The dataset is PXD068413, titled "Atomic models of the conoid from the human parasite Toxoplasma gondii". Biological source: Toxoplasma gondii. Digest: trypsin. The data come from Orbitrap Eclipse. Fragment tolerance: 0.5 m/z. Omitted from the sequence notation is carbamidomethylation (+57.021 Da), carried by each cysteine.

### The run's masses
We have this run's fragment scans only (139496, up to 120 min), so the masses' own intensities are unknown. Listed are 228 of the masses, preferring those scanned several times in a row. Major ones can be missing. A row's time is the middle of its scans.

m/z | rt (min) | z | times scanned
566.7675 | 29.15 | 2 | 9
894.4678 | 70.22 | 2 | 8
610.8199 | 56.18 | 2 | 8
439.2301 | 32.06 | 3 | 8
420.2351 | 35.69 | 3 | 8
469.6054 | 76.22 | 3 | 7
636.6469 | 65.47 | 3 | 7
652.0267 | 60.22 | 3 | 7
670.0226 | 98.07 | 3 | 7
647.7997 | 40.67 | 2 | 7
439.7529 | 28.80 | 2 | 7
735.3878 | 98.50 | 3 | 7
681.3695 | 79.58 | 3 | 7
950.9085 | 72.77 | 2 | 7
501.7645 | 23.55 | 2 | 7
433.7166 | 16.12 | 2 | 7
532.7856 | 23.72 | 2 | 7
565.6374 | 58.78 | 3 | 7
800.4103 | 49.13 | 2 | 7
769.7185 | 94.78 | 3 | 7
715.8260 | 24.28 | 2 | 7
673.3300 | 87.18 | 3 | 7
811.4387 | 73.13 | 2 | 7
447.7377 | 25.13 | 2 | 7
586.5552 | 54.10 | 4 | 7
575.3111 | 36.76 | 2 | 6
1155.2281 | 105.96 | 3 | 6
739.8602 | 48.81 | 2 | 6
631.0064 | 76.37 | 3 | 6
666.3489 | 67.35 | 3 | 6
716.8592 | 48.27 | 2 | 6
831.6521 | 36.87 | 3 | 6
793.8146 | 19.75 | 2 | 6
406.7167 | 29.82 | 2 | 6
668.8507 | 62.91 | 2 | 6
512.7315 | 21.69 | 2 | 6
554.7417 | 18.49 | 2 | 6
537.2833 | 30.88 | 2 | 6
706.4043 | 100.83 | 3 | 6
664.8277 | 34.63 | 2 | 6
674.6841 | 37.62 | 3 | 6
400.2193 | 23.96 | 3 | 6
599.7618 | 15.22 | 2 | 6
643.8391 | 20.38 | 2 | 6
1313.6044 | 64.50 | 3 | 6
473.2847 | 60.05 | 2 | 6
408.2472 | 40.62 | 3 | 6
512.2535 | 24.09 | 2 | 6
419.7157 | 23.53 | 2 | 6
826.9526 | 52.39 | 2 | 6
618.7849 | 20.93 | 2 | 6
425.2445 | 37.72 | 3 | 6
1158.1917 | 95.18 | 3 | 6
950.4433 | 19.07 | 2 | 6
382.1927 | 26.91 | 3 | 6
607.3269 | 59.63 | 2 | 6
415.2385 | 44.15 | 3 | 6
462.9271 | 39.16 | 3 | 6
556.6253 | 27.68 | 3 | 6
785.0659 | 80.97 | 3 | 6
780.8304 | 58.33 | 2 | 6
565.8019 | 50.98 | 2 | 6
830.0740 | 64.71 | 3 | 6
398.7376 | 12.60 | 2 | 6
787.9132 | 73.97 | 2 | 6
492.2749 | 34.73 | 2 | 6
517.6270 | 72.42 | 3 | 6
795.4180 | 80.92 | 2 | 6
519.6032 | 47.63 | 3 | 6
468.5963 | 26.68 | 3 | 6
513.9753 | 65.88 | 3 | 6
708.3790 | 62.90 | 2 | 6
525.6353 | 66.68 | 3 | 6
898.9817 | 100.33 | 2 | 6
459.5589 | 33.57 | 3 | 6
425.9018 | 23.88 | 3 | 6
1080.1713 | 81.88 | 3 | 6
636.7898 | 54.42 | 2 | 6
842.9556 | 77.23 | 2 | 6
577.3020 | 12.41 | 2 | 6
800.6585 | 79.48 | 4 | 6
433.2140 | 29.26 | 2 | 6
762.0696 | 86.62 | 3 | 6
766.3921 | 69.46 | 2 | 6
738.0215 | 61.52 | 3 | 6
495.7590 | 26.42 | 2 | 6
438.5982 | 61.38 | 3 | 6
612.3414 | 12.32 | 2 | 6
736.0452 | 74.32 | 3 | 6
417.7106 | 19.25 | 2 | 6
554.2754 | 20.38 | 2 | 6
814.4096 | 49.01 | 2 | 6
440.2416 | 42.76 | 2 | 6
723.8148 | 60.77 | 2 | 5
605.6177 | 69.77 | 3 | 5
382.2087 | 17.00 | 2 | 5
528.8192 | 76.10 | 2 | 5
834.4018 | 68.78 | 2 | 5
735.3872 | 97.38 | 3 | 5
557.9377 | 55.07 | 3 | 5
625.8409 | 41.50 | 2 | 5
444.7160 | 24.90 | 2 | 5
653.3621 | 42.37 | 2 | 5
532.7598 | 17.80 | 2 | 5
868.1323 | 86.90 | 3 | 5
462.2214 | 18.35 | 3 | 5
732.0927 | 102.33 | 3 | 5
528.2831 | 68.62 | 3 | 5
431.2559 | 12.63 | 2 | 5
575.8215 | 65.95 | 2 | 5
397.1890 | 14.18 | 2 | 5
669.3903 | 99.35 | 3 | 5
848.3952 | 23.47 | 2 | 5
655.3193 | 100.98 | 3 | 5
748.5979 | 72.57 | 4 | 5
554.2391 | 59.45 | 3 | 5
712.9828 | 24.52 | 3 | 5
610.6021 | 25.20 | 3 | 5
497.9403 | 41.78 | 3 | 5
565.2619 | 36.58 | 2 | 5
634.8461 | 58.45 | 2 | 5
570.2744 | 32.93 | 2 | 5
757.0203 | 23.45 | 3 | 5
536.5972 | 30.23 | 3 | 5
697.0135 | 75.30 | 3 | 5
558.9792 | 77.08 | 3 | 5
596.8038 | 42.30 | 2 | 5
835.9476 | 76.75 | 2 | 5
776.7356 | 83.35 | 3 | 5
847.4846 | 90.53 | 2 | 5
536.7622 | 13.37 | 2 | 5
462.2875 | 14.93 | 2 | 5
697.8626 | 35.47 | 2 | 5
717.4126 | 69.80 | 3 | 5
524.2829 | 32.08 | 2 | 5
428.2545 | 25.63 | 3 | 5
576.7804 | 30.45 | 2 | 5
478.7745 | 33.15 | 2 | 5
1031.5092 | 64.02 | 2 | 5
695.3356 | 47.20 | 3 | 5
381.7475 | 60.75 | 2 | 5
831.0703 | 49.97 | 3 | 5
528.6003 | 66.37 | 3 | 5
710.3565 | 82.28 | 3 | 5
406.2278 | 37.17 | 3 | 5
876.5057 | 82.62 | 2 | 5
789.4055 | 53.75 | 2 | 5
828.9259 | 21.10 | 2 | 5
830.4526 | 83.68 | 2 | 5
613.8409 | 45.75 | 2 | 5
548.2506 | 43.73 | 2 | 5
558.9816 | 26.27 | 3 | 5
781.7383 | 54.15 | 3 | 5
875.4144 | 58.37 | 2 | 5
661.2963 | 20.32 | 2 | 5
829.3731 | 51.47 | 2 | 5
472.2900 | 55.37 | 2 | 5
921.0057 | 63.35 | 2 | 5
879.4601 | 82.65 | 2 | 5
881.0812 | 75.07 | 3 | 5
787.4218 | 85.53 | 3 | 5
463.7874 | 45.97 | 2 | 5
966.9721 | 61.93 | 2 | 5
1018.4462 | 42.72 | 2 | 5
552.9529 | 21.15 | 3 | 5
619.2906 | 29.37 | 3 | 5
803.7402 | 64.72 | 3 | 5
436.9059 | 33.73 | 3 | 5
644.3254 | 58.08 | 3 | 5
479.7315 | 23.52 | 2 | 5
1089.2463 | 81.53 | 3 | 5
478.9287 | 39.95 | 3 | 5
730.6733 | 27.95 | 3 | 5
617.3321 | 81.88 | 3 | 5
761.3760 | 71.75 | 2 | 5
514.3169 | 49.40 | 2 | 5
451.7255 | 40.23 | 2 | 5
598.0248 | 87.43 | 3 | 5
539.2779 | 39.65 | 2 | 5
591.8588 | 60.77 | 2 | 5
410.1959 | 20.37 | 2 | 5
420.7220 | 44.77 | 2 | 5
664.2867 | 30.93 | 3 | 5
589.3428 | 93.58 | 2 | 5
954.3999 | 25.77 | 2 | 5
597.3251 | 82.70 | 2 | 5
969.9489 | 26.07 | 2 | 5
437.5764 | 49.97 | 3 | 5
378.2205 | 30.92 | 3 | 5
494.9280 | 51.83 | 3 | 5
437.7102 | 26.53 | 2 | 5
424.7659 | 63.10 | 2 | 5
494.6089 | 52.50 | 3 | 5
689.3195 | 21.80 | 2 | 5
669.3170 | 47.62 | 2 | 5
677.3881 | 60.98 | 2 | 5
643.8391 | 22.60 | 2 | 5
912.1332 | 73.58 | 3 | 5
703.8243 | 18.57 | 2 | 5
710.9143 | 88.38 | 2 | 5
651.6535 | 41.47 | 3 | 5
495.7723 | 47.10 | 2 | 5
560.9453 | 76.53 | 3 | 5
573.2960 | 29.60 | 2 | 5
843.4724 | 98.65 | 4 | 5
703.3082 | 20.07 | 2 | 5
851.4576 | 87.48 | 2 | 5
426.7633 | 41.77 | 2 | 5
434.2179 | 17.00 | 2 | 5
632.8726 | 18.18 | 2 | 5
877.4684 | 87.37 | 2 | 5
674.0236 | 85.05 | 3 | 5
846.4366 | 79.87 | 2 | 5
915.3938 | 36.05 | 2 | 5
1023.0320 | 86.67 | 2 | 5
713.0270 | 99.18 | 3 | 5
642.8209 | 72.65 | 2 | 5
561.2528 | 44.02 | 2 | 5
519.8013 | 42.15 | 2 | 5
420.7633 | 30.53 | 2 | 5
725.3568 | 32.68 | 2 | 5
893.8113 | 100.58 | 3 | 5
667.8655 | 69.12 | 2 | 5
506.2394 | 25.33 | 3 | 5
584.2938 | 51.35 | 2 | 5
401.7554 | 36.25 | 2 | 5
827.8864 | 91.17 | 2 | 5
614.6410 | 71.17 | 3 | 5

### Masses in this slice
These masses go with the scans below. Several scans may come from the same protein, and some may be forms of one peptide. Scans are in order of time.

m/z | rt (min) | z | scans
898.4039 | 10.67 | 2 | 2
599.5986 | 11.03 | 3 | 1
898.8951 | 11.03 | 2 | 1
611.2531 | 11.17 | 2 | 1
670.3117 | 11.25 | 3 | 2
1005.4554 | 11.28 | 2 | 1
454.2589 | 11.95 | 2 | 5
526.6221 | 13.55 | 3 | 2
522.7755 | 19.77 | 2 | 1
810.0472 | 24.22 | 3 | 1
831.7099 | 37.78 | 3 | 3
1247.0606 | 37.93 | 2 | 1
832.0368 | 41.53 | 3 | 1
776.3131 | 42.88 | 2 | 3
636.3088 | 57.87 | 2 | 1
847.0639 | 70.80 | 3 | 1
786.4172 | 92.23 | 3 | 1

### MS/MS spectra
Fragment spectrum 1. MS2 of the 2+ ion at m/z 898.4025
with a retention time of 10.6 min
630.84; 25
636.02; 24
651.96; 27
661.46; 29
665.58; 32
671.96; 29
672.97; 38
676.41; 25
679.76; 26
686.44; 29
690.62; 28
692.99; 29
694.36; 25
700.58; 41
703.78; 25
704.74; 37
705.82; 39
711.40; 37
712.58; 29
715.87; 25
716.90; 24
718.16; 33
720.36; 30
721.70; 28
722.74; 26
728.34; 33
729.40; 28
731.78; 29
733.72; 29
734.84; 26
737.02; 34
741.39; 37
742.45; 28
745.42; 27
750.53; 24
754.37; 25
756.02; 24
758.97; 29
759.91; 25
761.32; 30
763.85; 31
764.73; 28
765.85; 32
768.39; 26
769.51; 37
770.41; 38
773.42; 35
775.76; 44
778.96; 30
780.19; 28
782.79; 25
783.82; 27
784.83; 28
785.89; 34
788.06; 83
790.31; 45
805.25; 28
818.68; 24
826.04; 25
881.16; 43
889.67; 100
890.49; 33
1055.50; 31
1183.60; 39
Assigned peaks: p-H2O++ (889.67) | y6 (790.31) | y9 (1183.60) | y11++ (705.82) | b6 (741.39) | y8 (1055.50) | y5 (661.46)
Peptide: EQQQVQQHEQNEDR
Estimated confidence: very likely
Protein: Dense granule protein 5 (GRA5, Q07828)

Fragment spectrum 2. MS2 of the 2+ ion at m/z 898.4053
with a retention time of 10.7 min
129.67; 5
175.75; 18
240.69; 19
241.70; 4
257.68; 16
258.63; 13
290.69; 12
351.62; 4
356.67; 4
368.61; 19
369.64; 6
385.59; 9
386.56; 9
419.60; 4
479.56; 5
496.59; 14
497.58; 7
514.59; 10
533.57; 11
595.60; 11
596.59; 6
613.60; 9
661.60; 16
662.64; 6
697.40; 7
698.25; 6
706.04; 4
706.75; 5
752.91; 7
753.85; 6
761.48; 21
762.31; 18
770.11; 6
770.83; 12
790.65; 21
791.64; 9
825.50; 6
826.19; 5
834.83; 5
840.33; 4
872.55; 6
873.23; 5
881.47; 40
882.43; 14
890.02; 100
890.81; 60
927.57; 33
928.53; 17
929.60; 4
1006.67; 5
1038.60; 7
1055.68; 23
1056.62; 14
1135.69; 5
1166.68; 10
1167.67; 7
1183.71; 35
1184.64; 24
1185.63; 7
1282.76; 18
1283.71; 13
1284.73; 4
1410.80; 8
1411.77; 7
The same precursor as scan 1 and at about the same time. The peaks in common include scan 1's y5, y6, y8, y9 and y11++.
Assigned peaks: y9 (1183.71) | y7 (927.57) | y9 isotope (1184.64) | y8 (1055.68) | y6 (790.65) | y10 (1282.76) | y7 isotope (928.53) | y5 (661.60) | y8 isotope (1056.62) | y10 isotope (1283.71) | b5-H2O (595.60) | y4 (533.57) | y9-NH3 (1166.68) | b4 (514.59) | b3 (386.56) | b5 (613.60) | y6 isotope (791.64) | y11 (1410.80) | y8-NH3 (1038.60) | y11 isotope (1411.77) | y9-NH3 isotope (1167.67) | y12++ (770.11) | y5 isotope (662.64) | b8 (1006.67) | b9 (1135.69) | y3 (419.60) | y11++ (706.04)
Peptide: EQQQVQQHEQNEDR
Estimated confidence: near certain
Protein: Dense granule protein 5 (GRA5, Q07828)

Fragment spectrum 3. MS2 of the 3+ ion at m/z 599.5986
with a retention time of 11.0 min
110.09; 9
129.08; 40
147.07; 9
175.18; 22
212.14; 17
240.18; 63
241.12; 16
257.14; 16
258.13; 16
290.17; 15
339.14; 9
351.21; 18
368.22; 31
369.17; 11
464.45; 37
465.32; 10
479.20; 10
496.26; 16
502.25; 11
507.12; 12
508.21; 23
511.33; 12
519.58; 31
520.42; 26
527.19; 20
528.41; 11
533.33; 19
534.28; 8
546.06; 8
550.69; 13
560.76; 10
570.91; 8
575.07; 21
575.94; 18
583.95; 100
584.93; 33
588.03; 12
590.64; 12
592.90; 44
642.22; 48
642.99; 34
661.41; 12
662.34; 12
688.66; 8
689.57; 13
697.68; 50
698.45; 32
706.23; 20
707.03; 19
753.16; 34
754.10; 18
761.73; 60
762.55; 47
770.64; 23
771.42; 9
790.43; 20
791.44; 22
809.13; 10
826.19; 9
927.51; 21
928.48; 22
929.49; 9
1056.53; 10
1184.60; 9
Assigned peaks: b2-H2O (240.18) | y10++ (642.22) | y9++ (592.90) | y7++ (464.45) | b3-H2O (368.22) | y12++ (770.64) | y1 (175.18) | y7 (927.51) | y6 (790.43) | y4 (533.33) | b2 (258.13) | b4-H2O (496.26) | y2 (290.17) | y5 (661.41) | b3-H2O isotope (369.17) | y8 (1056.53) | immonium H (110.09) | y9 (1184.60) | y4 isotope (534.28)
Peptide: EQQQVQQ(deam)HEQNEDR
Estimated confidence: long shot
Alternatives: EQQQVQQHEQ(deam)NEDR (long shot); EQQQVQQHEQN(deam)EDR (long shot); EQQQVQ(deam)QHEQNEDR (long shot)
Too few site-determining ions to place the modification firmly.
Protein: Dense granule protein 5 (GRA5, Q07828)

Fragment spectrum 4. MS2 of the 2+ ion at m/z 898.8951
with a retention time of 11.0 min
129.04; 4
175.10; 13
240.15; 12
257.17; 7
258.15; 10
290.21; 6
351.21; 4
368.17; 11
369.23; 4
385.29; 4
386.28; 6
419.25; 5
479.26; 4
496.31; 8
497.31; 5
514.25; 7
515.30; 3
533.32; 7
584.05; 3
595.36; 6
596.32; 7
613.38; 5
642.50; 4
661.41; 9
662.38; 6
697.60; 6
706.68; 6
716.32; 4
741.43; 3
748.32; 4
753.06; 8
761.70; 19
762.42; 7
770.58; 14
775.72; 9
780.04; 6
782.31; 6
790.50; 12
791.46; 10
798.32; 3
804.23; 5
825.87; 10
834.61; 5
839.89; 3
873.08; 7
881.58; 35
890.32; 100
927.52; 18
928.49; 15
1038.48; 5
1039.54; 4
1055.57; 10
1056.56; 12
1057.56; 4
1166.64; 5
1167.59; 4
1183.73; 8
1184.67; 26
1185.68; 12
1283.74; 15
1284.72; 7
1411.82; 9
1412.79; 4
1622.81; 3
Against scan 2, the neutral mass is about 0.98 Da heavier. Shared peaks include that scan's b3, b4, b5, y3, y4 and y12++.
Assigned peaks: p-H2O++ (890.32) | y9 (1184.67) | y12-H2O++ (761.70) | y10 (1283.74) | y12++ (770.58) | y1 (175.10) | y9 isotope (1185.68) | y8 (1056.56) | b2-H2O (240.15) | b3-H2O (368.17) | b2 (258.15) | y11 (1411.82) | b4-H2O (496.31) | y10 isotope (1284.72) | y4 (533.32) | b4 (514.25) | b5-NH3 (596.32) | b5-H2O (595.36) | y2 (290.21) | b3 (386.28) | y11++ (706.68) | y3 (419.25) | y9-H2O (1166.64) | y8-H2O (1038.48) | b5 (613.38) | y13++ (834.61) | y8 isotope (1057.56) | y11 isotope (1412.79) | y10++ (642.50) | b6 (741.43) | b13 (1622.81)
Peptide: EQQQVQQHEQ(deam)NEDR
Estimated confidence: toss-up
Alternatives: EQQQVQQ(deam)HEQNEDR (long shot); EQQQVQQHEQN(deam)EDR (long shot)
Too few site-determining ions to place the modification firmly.
Protein: Dense granule protein 5 (GRA5, Q07828)

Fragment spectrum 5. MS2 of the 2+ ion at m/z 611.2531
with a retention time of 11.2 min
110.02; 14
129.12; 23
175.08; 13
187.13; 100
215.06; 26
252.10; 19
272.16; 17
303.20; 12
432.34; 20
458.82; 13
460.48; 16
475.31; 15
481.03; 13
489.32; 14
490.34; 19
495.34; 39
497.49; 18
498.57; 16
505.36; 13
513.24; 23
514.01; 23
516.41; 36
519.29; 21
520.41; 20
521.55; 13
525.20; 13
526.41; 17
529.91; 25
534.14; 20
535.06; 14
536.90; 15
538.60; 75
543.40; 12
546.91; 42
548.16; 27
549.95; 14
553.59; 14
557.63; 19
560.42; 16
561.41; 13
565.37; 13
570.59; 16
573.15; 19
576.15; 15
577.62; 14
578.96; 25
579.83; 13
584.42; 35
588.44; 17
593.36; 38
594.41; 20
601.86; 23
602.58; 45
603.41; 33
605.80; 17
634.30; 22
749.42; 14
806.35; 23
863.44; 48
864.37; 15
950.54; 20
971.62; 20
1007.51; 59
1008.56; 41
Assigned peaks: a2 (187.13) | y11 (1007.51) | y9 (863.44) | p-H2O++ (602.58) | y11 isotope (1008.56) | b2 (215.06) | y8 (806.35) | y6 (634.30) | y5 (519.29) | y10 (950.54) | y4 (432.34) | b7 (588.44) | b3 (272.16) | y9 isotope (864.37) | y7 (749.42) | y1 (175.08) | y3 (303.20)
Peptide: DVGSGGDDSEGAR
Estimated confidence: near certain
Protein: Dense granule protein 5 (GRA5, Q07828)

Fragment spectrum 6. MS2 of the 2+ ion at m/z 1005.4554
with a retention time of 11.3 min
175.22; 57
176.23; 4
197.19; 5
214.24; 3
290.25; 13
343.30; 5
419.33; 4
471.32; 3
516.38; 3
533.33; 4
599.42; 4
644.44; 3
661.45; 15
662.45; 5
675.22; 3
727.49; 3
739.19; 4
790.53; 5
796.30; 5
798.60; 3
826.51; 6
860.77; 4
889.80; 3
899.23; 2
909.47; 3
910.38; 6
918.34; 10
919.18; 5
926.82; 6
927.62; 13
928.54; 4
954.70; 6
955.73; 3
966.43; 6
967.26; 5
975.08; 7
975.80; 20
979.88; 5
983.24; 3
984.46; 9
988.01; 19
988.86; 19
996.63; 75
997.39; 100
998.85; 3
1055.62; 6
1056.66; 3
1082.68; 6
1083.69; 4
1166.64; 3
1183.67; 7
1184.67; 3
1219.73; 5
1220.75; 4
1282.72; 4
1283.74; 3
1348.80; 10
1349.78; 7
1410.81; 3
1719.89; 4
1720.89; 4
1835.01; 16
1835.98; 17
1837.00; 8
Relative to scan 2, this peptide measures about 214.10 Da heavier. The peaks in common include that scan's y3, y4, y5, y6 and y7. Shifted by that mass: scan 2's b8 to 1220.75 (b10 here), b9 to 1349.78 (b11 here).
Assigned peaks: p-H2O++ (996.63) | y1 (175.22) | b15 (1835.98) | y5 (661.45) | y2 (290.25) | y7 (927.62) | b15 isotope (1837.00) | b11 (1349.78) | b7 (826.51) | a9 (1055.62) | b8 (954.70) | y6 (790.53) | b3 (343.30) | y5 isotope (662.45) | b2-NH3 (197.19) | b14 (1720.89) | y7 isotope (928.54) | y3 (419.33) | y4 (533.33) | b9 (1083.69) | b10 (1220.75) | b5 (599.42) | b6 (727.49) | b4 (471.32) | b2 (214.24) | a7 (798.60) | y5-NH3 (644.44) | y9-H2O (1166.64) | y4-NH3 (516.38) | b8 isotope (955.73) | y14++ (899.23)
Peptide: GREQQQVQQ(deam)HEQNEDR
Estimated confidence: toss-up
Alternatives: GREQQQVQ(deam)QHEQNEDR (toss-up)
Too few site-determining ions to place the modification firmly.
Protein: Dense granule protein 5 (GRA5, Q07828)

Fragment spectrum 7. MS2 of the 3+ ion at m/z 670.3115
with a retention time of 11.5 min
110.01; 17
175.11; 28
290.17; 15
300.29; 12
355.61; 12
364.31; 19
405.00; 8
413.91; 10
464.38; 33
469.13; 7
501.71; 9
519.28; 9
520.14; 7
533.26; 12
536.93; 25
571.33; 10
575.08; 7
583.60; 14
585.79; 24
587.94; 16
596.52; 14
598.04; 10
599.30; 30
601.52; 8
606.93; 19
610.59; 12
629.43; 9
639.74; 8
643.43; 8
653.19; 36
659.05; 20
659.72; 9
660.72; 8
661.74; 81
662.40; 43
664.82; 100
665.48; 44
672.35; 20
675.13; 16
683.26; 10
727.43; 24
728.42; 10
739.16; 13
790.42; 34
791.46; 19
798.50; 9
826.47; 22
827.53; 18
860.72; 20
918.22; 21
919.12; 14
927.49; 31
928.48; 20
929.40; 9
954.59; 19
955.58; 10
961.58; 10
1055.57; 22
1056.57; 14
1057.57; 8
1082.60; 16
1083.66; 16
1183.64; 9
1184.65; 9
Against scan 2, the neutral mass is about 213.12 Da heavier. Recurring here: that scan's y4, y6, y7, y8 and y9. Moved by the same mass: that scan's b3 to 599.30 (b5 here), b4 to 727.43 (b6 here), b5 to 826.47 (b7 here).
Assigned peaks: y6 (790.42) | y7++ (464.38) | y7 (927.49) | b5 (599.30) | y1 (175.11) | b6 (727.43) | b7 (826.47) | y8 (1055.57) | b15++ (918.22) | b14++ (860.72) | y7 isotope (928.48) | b6++ (364.31) | y6 isotope (791.46) | b8 (954.59) | immonium H (110.01) | b11++ (675.13) | b9 (1082.60) | y2 (290.17) | y8 isotope (1056.57) | b12++ (739.16) | b10++ (610.59) | y4 (533.26) | b5++ (300.29) | b7++ (413.91) | b8 isotope (955.58) | b6 isotope (728.42) | a5 (571.33) | y8-H2O++ (519.28) | y9 (1183.64) | a7 (798.50) | b10-H2O++ (601.52)
Peptide: GREQQQVQQHEQNEDR
Estimated confidence: near certain
Protein: Dense granule protein 5 (GRA5, Q07828)

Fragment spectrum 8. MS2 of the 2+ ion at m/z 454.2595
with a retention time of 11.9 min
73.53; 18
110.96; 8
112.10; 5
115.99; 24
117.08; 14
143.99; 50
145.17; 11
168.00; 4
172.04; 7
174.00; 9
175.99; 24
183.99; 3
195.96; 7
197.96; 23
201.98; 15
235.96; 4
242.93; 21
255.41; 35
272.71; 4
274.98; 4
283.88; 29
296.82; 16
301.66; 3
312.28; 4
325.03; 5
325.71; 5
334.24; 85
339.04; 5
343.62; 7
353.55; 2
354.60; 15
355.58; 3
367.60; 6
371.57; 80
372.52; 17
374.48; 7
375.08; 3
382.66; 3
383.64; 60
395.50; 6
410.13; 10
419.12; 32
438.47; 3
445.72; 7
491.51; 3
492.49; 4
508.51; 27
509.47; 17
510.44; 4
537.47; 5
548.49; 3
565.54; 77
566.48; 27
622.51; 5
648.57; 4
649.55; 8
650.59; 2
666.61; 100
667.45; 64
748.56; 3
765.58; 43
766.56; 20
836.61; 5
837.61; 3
Assigned peaks: y6 (666.61) | y3 (371.57) | y5 (565.54) | y7++ (383.64) | y7 (765.58) | y8++ (419.12) | y5 isotope (566.48) | y4 (508.51) | y7 isotope (766.56) | y3 isotope (372.52) | y8-H2O++ (410.13) | y6-NH3 (649.55) | y8 (836.61) | b6 (537.47) | y6-H2O (648.57) | y4-NH3 (491.51) | y7-NH3 (748.56) | y5-NH3 (548.49) | y8 isotope (837.61) | y6-NH3 isotope (650.59)
Peptide: AAVTGHPVR
Estimated confidence: near certain
Protein: Dense granule protein 5 (GRA5, Q07828)

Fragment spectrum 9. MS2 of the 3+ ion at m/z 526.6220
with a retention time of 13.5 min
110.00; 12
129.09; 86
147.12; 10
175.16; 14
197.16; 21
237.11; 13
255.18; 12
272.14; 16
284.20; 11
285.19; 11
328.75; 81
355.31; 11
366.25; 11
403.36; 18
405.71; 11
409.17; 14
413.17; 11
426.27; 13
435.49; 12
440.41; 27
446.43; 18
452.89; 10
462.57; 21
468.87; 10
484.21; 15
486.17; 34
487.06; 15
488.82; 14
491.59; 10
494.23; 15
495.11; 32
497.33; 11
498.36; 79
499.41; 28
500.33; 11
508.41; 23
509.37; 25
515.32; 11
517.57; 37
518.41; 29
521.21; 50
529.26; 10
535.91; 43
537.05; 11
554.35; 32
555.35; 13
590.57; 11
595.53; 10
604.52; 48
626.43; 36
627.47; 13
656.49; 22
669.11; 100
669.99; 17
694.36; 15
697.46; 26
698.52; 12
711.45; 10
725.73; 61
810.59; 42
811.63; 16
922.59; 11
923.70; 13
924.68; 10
Assigned peaks: y12++ (669.11) | y6++ (328.75) | y13++ (725.73) | y11++ (604.52) | y10++ (535.91) | y9++ (486.17) | b4 (508.41) | y6 (656.49) | y12+++ (446.43) | y2 (272.14) | y13+++ (484.21) | y1 (175.16) | immonium H (110.00) | b8 (922.59)
Peptide: KIEHVTVDGGNRPR
Estimated confidence: near certain
Protein: Peptidyl-prolyl cis-trans isomerase (TGME49_285760, A0A125YL73)

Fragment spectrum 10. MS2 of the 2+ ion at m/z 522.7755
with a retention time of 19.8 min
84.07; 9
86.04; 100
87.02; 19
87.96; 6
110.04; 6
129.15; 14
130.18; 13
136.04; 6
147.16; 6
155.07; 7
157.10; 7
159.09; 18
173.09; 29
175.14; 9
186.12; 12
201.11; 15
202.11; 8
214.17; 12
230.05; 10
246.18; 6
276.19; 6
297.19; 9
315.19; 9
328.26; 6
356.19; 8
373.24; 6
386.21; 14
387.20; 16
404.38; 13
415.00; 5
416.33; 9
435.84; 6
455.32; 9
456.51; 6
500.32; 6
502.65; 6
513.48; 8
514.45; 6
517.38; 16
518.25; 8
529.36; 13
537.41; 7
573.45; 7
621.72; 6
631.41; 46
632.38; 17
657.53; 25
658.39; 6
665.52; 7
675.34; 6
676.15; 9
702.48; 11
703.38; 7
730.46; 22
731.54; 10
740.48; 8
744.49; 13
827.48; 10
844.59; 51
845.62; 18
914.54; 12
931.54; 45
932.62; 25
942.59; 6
Assigned peaks: no assignments
Peptide: none found

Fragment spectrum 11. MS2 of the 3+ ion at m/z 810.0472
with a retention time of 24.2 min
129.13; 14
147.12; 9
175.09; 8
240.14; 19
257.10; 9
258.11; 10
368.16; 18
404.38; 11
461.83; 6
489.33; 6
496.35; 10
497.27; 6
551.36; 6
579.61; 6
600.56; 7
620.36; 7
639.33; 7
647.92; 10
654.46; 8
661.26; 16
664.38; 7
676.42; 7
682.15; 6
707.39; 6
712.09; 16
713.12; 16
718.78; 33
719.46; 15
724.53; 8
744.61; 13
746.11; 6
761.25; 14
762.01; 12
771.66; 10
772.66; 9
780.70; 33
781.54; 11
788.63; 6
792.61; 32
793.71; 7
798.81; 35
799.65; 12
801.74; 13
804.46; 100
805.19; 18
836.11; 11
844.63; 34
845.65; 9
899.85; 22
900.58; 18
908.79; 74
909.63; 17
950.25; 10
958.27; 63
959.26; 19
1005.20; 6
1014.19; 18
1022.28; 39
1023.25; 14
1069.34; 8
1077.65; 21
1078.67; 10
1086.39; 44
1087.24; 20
Assigned peaks: p-H2O+++ (804.46) | y14++ (908.79) | y15++ (958.27) | y17++ (1086.39) | y16++ (1022.28) | y13++ (844.63) | y12++ (780.70) | b2-H2O (240.14) | b3-H2O (368.16) | y11++ (712.09) | y6++ (404.38) | b2 (258.11) | b4-H2O (496.35) | y1 (175.09) | y7++ (461.83)
Peptide: EQQQVQQHEQNEDRSLFER
Estimated confidence: near certain
Protein: Dense granule protein 5 (GRA5, Q07828)

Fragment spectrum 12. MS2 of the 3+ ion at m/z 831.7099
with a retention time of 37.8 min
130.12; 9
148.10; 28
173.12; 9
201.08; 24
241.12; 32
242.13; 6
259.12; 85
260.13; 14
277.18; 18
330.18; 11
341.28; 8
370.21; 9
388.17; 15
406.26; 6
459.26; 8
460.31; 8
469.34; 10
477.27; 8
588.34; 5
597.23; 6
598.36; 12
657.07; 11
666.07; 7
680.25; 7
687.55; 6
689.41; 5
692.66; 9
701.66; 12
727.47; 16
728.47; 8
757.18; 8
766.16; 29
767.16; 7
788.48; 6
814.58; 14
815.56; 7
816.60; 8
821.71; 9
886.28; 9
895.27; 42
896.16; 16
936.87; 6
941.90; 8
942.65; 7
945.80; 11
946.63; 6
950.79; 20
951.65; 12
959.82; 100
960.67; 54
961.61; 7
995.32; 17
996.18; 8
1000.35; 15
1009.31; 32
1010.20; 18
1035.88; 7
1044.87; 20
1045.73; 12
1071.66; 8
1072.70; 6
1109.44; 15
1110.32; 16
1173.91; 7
Assigned peaks: b17++ (959.82) | y2-H2O (259.12) | b16++ (895.27) | b18++ (1009.31) | b14++ (766.16) | y1 (148.10) | b19++ (1044.87) | y2 (277.18) | b6 (727.47) | b20++ (1109.44) | y3-H2O (388.17) | b7 (814.58) | b13++ (701.66) | b5 (598.36) | b12-H2O++ (657.07) | b4 (469.34) | y1-H2O (130.12) | b13-H2O++ (692.66) | b9 (1071.66) | b3 (341.28) | b14-H2O++ (757.18) | b6 isotope (728.47) | y4-H2O (459.26) | y4 (477.27) | b8 (942.65) | b12++ (666.07) | b7 isotope (815.56) | y3 (406.26) | b9 isotope (1072.70)
Peptide: RAIQEESKESATAEEEEVAEEE
Estimated confidence: near certain
Protein: Dense granule protein 5 (GRA5, Q07828)

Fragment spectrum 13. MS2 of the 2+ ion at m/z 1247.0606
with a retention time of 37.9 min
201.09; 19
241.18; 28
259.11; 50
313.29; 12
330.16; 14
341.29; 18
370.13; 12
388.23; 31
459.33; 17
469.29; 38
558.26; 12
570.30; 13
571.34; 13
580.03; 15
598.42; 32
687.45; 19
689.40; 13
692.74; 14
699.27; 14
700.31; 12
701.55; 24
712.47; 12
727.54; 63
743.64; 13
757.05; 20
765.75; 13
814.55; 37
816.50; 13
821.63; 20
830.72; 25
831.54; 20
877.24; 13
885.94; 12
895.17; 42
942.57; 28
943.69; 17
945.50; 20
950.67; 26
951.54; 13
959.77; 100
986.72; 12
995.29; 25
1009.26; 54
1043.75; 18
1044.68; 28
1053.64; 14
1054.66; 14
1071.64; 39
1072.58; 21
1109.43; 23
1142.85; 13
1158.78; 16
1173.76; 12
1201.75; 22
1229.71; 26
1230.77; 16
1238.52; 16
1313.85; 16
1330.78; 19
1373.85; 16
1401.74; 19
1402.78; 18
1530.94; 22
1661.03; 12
The same neutral mass as scan 12, in a different charge state and at about the same time. Shared peaks include that scan's b7, b8, b9, b13++, b16++, b17++, b18++ and b19++.
Assigned peaks: b17++ (959.77) | b6 (727.54) | b18++ (1009.26) | b16++ (895.17) | b9 (1071.64) | b4 (469.29) | b7 (814.55) | b5 (598.42) | y3-H2O (388.23) | b19++ (1044.68) | b8 (942.57) | b11 (1229.71) | b15++ (830.72) | b13++ (701.55) | b14 (1530.94) | a11 (1201.75) | b9 isotope (1072.58) | y8-H2O (945.50) | b13 (1401.74) | b12 (1330.78) | y6-H2O (687.45) | b3 (341.29) | b13 isotope (1402.78) | b8 isotope (943.69) | y4-H2O (459.33) | b10 (1158.78) | b11 isotope (1230.77) | b9-H2O (1053.64) | y7-H2O (816.50) | b21++ (1173.76) | y5-H2O (558.26) | a3 (313.29)
Peptide: RAIQEESKESATAEEEEVAEEE
Estimated confidence: near certain
Protein: Dense granule protein 5 (GRA5, Q07828)

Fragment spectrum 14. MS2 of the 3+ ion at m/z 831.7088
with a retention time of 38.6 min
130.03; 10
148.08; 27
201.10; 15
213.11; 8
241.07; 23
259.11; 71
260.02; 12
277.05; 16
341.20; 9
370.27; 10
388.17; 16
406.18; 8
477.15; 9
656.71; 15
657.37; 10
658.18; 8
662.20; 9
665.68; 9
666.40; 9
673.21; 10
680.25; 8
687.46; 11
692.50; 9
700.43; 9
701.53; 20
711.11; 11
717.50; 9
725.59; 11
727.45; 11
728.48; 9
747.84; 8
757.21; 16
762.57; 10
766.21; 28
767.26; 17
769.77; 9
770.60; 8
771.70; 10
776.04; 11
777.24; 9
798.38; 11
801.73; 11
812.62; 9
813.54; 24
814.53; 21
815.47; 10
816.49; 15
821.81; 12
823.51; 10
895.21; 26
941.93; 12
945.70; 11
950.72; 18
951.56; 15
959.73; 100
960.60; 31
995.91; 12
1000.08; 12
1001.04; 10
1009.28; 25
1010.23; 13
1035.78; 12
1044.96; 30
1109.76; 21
Same neutral mass as scan 13, in a different charge state. The peaks in common include that scan's b3, b6, b13++, b16++, b17++ and b18++.
Assigned peaks: b17++ (959.73) | y2-H2O (259.11) | b14++ (766.21) | y1 (148.08) | b16++ (895.21) | b18++ (1009.28) | b13++ (701.53) | y3-H2O (388.17) | y2 (277.05) | b6 (727.45) | b3 (341.20) | y4 (477.15) | y3 (406.18)
Peptide: RAIQEESKESATAEEEEVAEEE
Estimated confidence: near certain
Protein: Dense granule protein 5 (GRA5, Q07828)

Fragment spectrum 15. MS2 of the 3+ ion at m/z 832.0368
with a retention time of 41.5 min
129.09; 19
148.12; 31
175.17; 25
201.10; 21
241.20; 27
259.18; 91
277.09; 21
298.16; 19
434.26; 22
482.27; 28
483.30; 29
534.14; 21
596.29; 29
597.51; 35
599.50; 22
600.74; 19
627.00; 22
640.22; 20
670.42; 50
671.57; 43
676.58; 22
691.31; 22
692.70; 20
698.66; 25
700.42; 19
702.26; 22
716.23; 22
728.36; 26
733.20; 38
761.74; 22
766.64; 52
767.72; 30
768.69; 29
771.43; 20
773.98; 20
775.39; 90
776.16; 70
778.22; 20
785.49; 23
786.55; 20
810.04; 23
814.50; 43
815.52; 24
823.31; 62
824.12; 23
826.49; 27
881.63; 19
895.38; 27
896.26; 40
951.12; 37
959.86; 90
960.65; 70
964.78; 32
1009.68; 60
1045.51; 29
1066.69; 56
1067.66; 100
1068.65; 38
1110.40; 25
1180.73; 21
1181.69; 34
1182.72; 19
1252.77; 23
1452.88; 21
Relative to scan 12, this peptide measures about 0.98 Da heavier. Shared peaks include scan 12's b14++, b16++, b17++, b18++, y1 and y2.
Assigned peaks: b17++ (959.86) | b18++ (1009.68) | b14++ (766.64) | b17-H2O++ (951.12) | b16+++ (597.51) | y1 (148.12) | b16++ (895.38) | b6 (728.36) | b13++ (702.26) | b5 (599.50) | y2 (277.09) | a6 (700.42) | a1 (129.09)
Peptide: RAIQ(deam)EESKESATAEEEEVAEEE
Estimated confidence: likely
Protein: Dense granule protein 5 (GRA5, Q07828), if the peptide is right

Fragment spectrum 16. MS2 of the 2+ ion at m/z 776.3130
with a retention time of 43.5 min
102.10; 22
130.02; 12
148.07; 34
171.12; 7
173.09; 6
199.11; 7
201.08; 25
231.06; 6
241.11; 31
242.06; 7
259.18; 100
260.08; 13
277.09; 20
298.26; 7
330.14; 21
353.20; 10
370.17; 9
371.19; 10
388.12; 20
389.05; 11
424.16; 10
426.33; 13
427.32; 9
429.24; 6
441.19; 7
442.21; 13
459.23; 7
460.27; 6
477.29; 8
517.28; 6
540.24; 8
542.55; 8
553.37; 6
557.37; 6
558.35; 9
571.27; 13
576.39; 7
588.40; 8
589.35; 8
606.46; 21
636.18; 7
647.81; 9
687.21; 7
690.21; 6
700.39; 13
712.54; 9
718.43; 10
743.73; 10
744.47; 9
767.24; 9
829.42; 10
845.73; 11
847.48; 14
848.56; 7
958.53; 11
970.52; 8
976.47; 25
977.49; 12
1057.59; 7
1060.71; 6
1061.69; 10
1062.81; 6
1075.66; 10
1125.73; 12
Against scan 14, this peptide measures about 941.49 Da lighter. The peaks in common include that scan's y1, y2 and y4.
Assigned peaks: y2-H2O (259.18) | y1 (148.07) | b9 (976.47) | a1 (102.10) | y3-H2O (388.12) | y2 (277.09) | b8 (847.48) | b7-H2O (700.39) | b6-H2O (571.27) | b5-H2O (442.21) | y1-H2O (130.02) | b9 isotope (977.49) | b9-H2O (958.53) | b7 (718.43) | b8-H2O (829.42) | b4-H2O (371.19) | b10 (1075.66) | y5-H2O (558.35) | p-H2O++ (767.24) | b6 (589.35) | y4 (477.29) | b2-H2O (199.11) | y6-H2O (687.21) | b8 isotope (848.56) | y4-H2O (459.23) | b10-H2O (1057.59) | y5 (576.39)
Peptide: ESATAEEEEVAEEE
Estimated confidence: near certain
Protein: Dense granule protein 5 (GRA5, Q07828)

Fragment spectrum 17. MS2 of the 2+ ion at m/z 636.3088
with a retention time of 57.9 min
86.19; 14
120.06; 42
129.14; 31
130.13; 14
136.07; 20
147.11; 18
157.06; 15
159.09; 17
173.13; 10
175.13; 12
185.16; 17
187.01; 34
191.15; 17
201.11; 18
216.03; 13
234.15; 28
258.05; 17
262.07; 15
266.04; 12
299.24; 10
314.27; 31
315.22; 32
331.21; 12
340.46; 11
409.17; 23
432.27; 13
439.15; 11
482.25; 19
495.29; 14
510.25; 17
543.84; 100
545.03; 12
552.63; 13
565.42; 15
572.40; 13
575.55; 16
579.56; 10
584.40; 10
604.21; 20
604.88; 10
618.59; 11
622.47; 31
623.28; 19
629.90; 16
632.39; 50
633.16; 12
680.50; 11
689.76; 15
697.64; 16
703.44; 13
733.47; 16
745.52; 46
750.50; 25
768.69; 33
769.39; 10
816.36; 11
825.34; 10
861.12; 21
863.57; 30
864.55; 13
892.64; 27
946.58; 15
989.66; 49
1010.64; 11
Assigned peaks: b5-H2O (632.39) | immonium F (120.06) | y6 (622.47) | y1-H2O (129.14) | y8 (863.57) | a2 (234.15) | y7 (750.50) | b3 (409.17) | y1 (147.11) | y7-NH3 (733.47) | b2 (262.07) | y5 (565.42) | immonium L/I (86.19) | y8 isotope (864.55) | y9 (1010.64) | y10++ (579.56)
Peptide: NFM(ox)IQGGDFVK
Estimated confidence: near certain
Protein: Peptidyl-prolyl cis-trans isomerase (TGME49_285760, A0A125YL73)

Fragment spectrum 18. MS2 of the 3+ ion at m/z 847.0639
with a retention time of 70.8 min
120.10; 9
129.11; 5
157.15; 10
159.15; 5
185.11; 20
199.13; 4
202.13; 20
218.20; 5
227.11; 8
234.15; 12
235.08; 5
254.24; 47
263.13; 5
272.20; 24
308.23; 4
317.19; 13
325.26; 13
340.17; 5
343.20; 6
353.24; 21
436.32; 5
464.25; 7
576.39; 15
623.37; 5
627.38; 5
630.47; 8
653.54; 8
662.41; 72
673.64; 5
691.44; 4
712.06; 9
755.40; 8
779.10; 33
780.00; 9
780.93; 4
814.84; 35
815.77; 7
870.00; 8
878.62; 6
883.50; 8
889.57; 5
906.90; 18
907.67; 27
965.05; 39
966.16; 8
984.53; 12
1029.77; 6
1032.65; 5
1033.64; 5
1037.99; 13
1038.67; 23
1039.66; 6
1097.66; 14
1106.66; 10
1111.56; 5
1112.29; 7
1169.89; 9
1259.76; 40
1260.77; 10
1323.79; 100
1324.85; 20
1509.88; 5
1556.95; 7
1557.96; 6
Assigned peaks: no assignments
Peptide: not identified

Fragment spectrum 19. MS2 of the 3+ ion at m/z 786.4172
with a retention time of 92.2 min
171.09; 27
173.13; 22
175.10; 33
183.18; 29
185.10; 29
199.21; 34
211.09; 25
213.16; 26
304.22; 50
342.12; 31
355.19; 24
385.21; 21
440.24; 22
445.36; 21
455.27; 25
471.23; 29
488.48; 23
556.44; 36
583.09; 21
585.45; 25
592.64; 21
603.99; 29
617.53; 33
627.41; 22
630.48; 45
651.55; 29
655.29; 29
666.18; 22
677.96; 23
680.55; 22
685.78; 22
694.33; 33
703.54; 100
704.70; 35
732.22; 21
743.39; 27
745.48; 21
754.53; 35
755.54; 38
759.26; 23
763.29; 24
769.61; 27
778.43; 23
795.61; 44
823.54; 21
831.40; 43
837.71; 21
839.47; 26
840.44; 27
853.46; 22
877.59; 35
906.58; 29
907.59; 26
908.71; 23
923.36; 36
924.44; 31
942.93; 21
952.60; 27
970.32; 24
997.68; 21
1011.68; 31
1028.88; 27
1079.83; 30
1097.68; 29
Assigned peaks: y13++ (703.54) | y2 (304.22) | y15++ (795.61) | y16++ (831.40) | y6 (754.53) | y5 or b12++ (617.53) | y1 (175.10) | y9 (1011.68) | a2 (183.18) | y12++ (655.29) | y8-H2O (906.58) | b9 (952.60) | b8 (839.47) | b2 (211.09) | b4 (455.27) | b19++ (970.32) | y7 (853.46)
Peptide: LPDEELAALPLALSAVHTPDER
Estimated confidence: near certain
Protein: Uncharacterized protein (TGME49_209540, S8GKG6)

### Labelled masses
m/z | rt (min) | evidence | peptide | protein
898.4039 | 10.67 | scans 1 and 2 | EQQQVQQHEQNEDR | GRA5
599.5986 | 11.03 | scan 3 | EQQQVQQ(deam)HEQNEDR (site uncertain) | GRA5
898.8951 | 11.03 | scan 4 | EQQQVQQHEQ(deam)NEDR (site uncertain) | GRA5
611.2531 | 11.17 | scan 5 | DVGSGGDDSEGAR | GRA5
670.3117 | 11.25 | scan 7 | GREQQQVQQHEQNEDR | GRA5
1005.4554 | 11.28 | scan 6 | GREQQQVQQ(deam)HEQNEDR (site uncertain) | GRA5
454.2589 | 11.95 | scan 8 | AAVTGHPVR | GRA5
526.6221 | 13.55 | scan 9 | KIEHVTVDGGNRPR | Peptidyl-prolyl cis-trans isomerase (A0A125YL73)
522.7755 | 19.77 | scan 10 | not assigned | -
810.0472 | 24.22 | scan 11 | EQQQVQQHEQNEDRSLFER | GRA5
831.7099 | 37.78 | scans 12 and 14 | RAIQEESKESATAEEEEVAEEE | GRA5
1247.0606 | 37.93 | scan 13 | RAIQEESKESATAEEEEVAEEE | GRA5
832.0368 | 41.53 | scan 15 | RAIQ(deam)EESKESATAEEEEVAEEE (uncertain) | GRA5, if the peptide is right
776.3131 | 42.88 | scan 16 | ESATAEEEEVAEEE | GRA5
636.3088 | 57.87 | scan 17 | NFM(ox)IQGGDFVK | Peptidyl-prolyl cis-trans isomerase (A0A125YL73)
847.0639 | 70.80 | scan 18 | not assigned | -
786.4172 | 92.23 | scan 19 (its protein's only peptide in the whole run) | LPDEELAALPLALSAVHTPDER | Uncharacterized protein (S8GKG6) (rests on one peptide)

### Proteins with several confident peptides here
- Scans 1, 2, 3, 4, 5, 6, 7, 8, 11, 12, 13, 14 and 16: 7 peptides of Dense granule protein 5 (GRA5, Q07828). These scans cover residues 30-63, 66-74 and 99-120 of its 120 residues. Scan 15 may belong here too.
- Scans 9 and 17: 2 peptides of Peptidyl-prolyl cis-trans isomerase (TGME49_285760, A0A125YL73). These scans cover residues 103-113 and 187-200 of its 211 residues.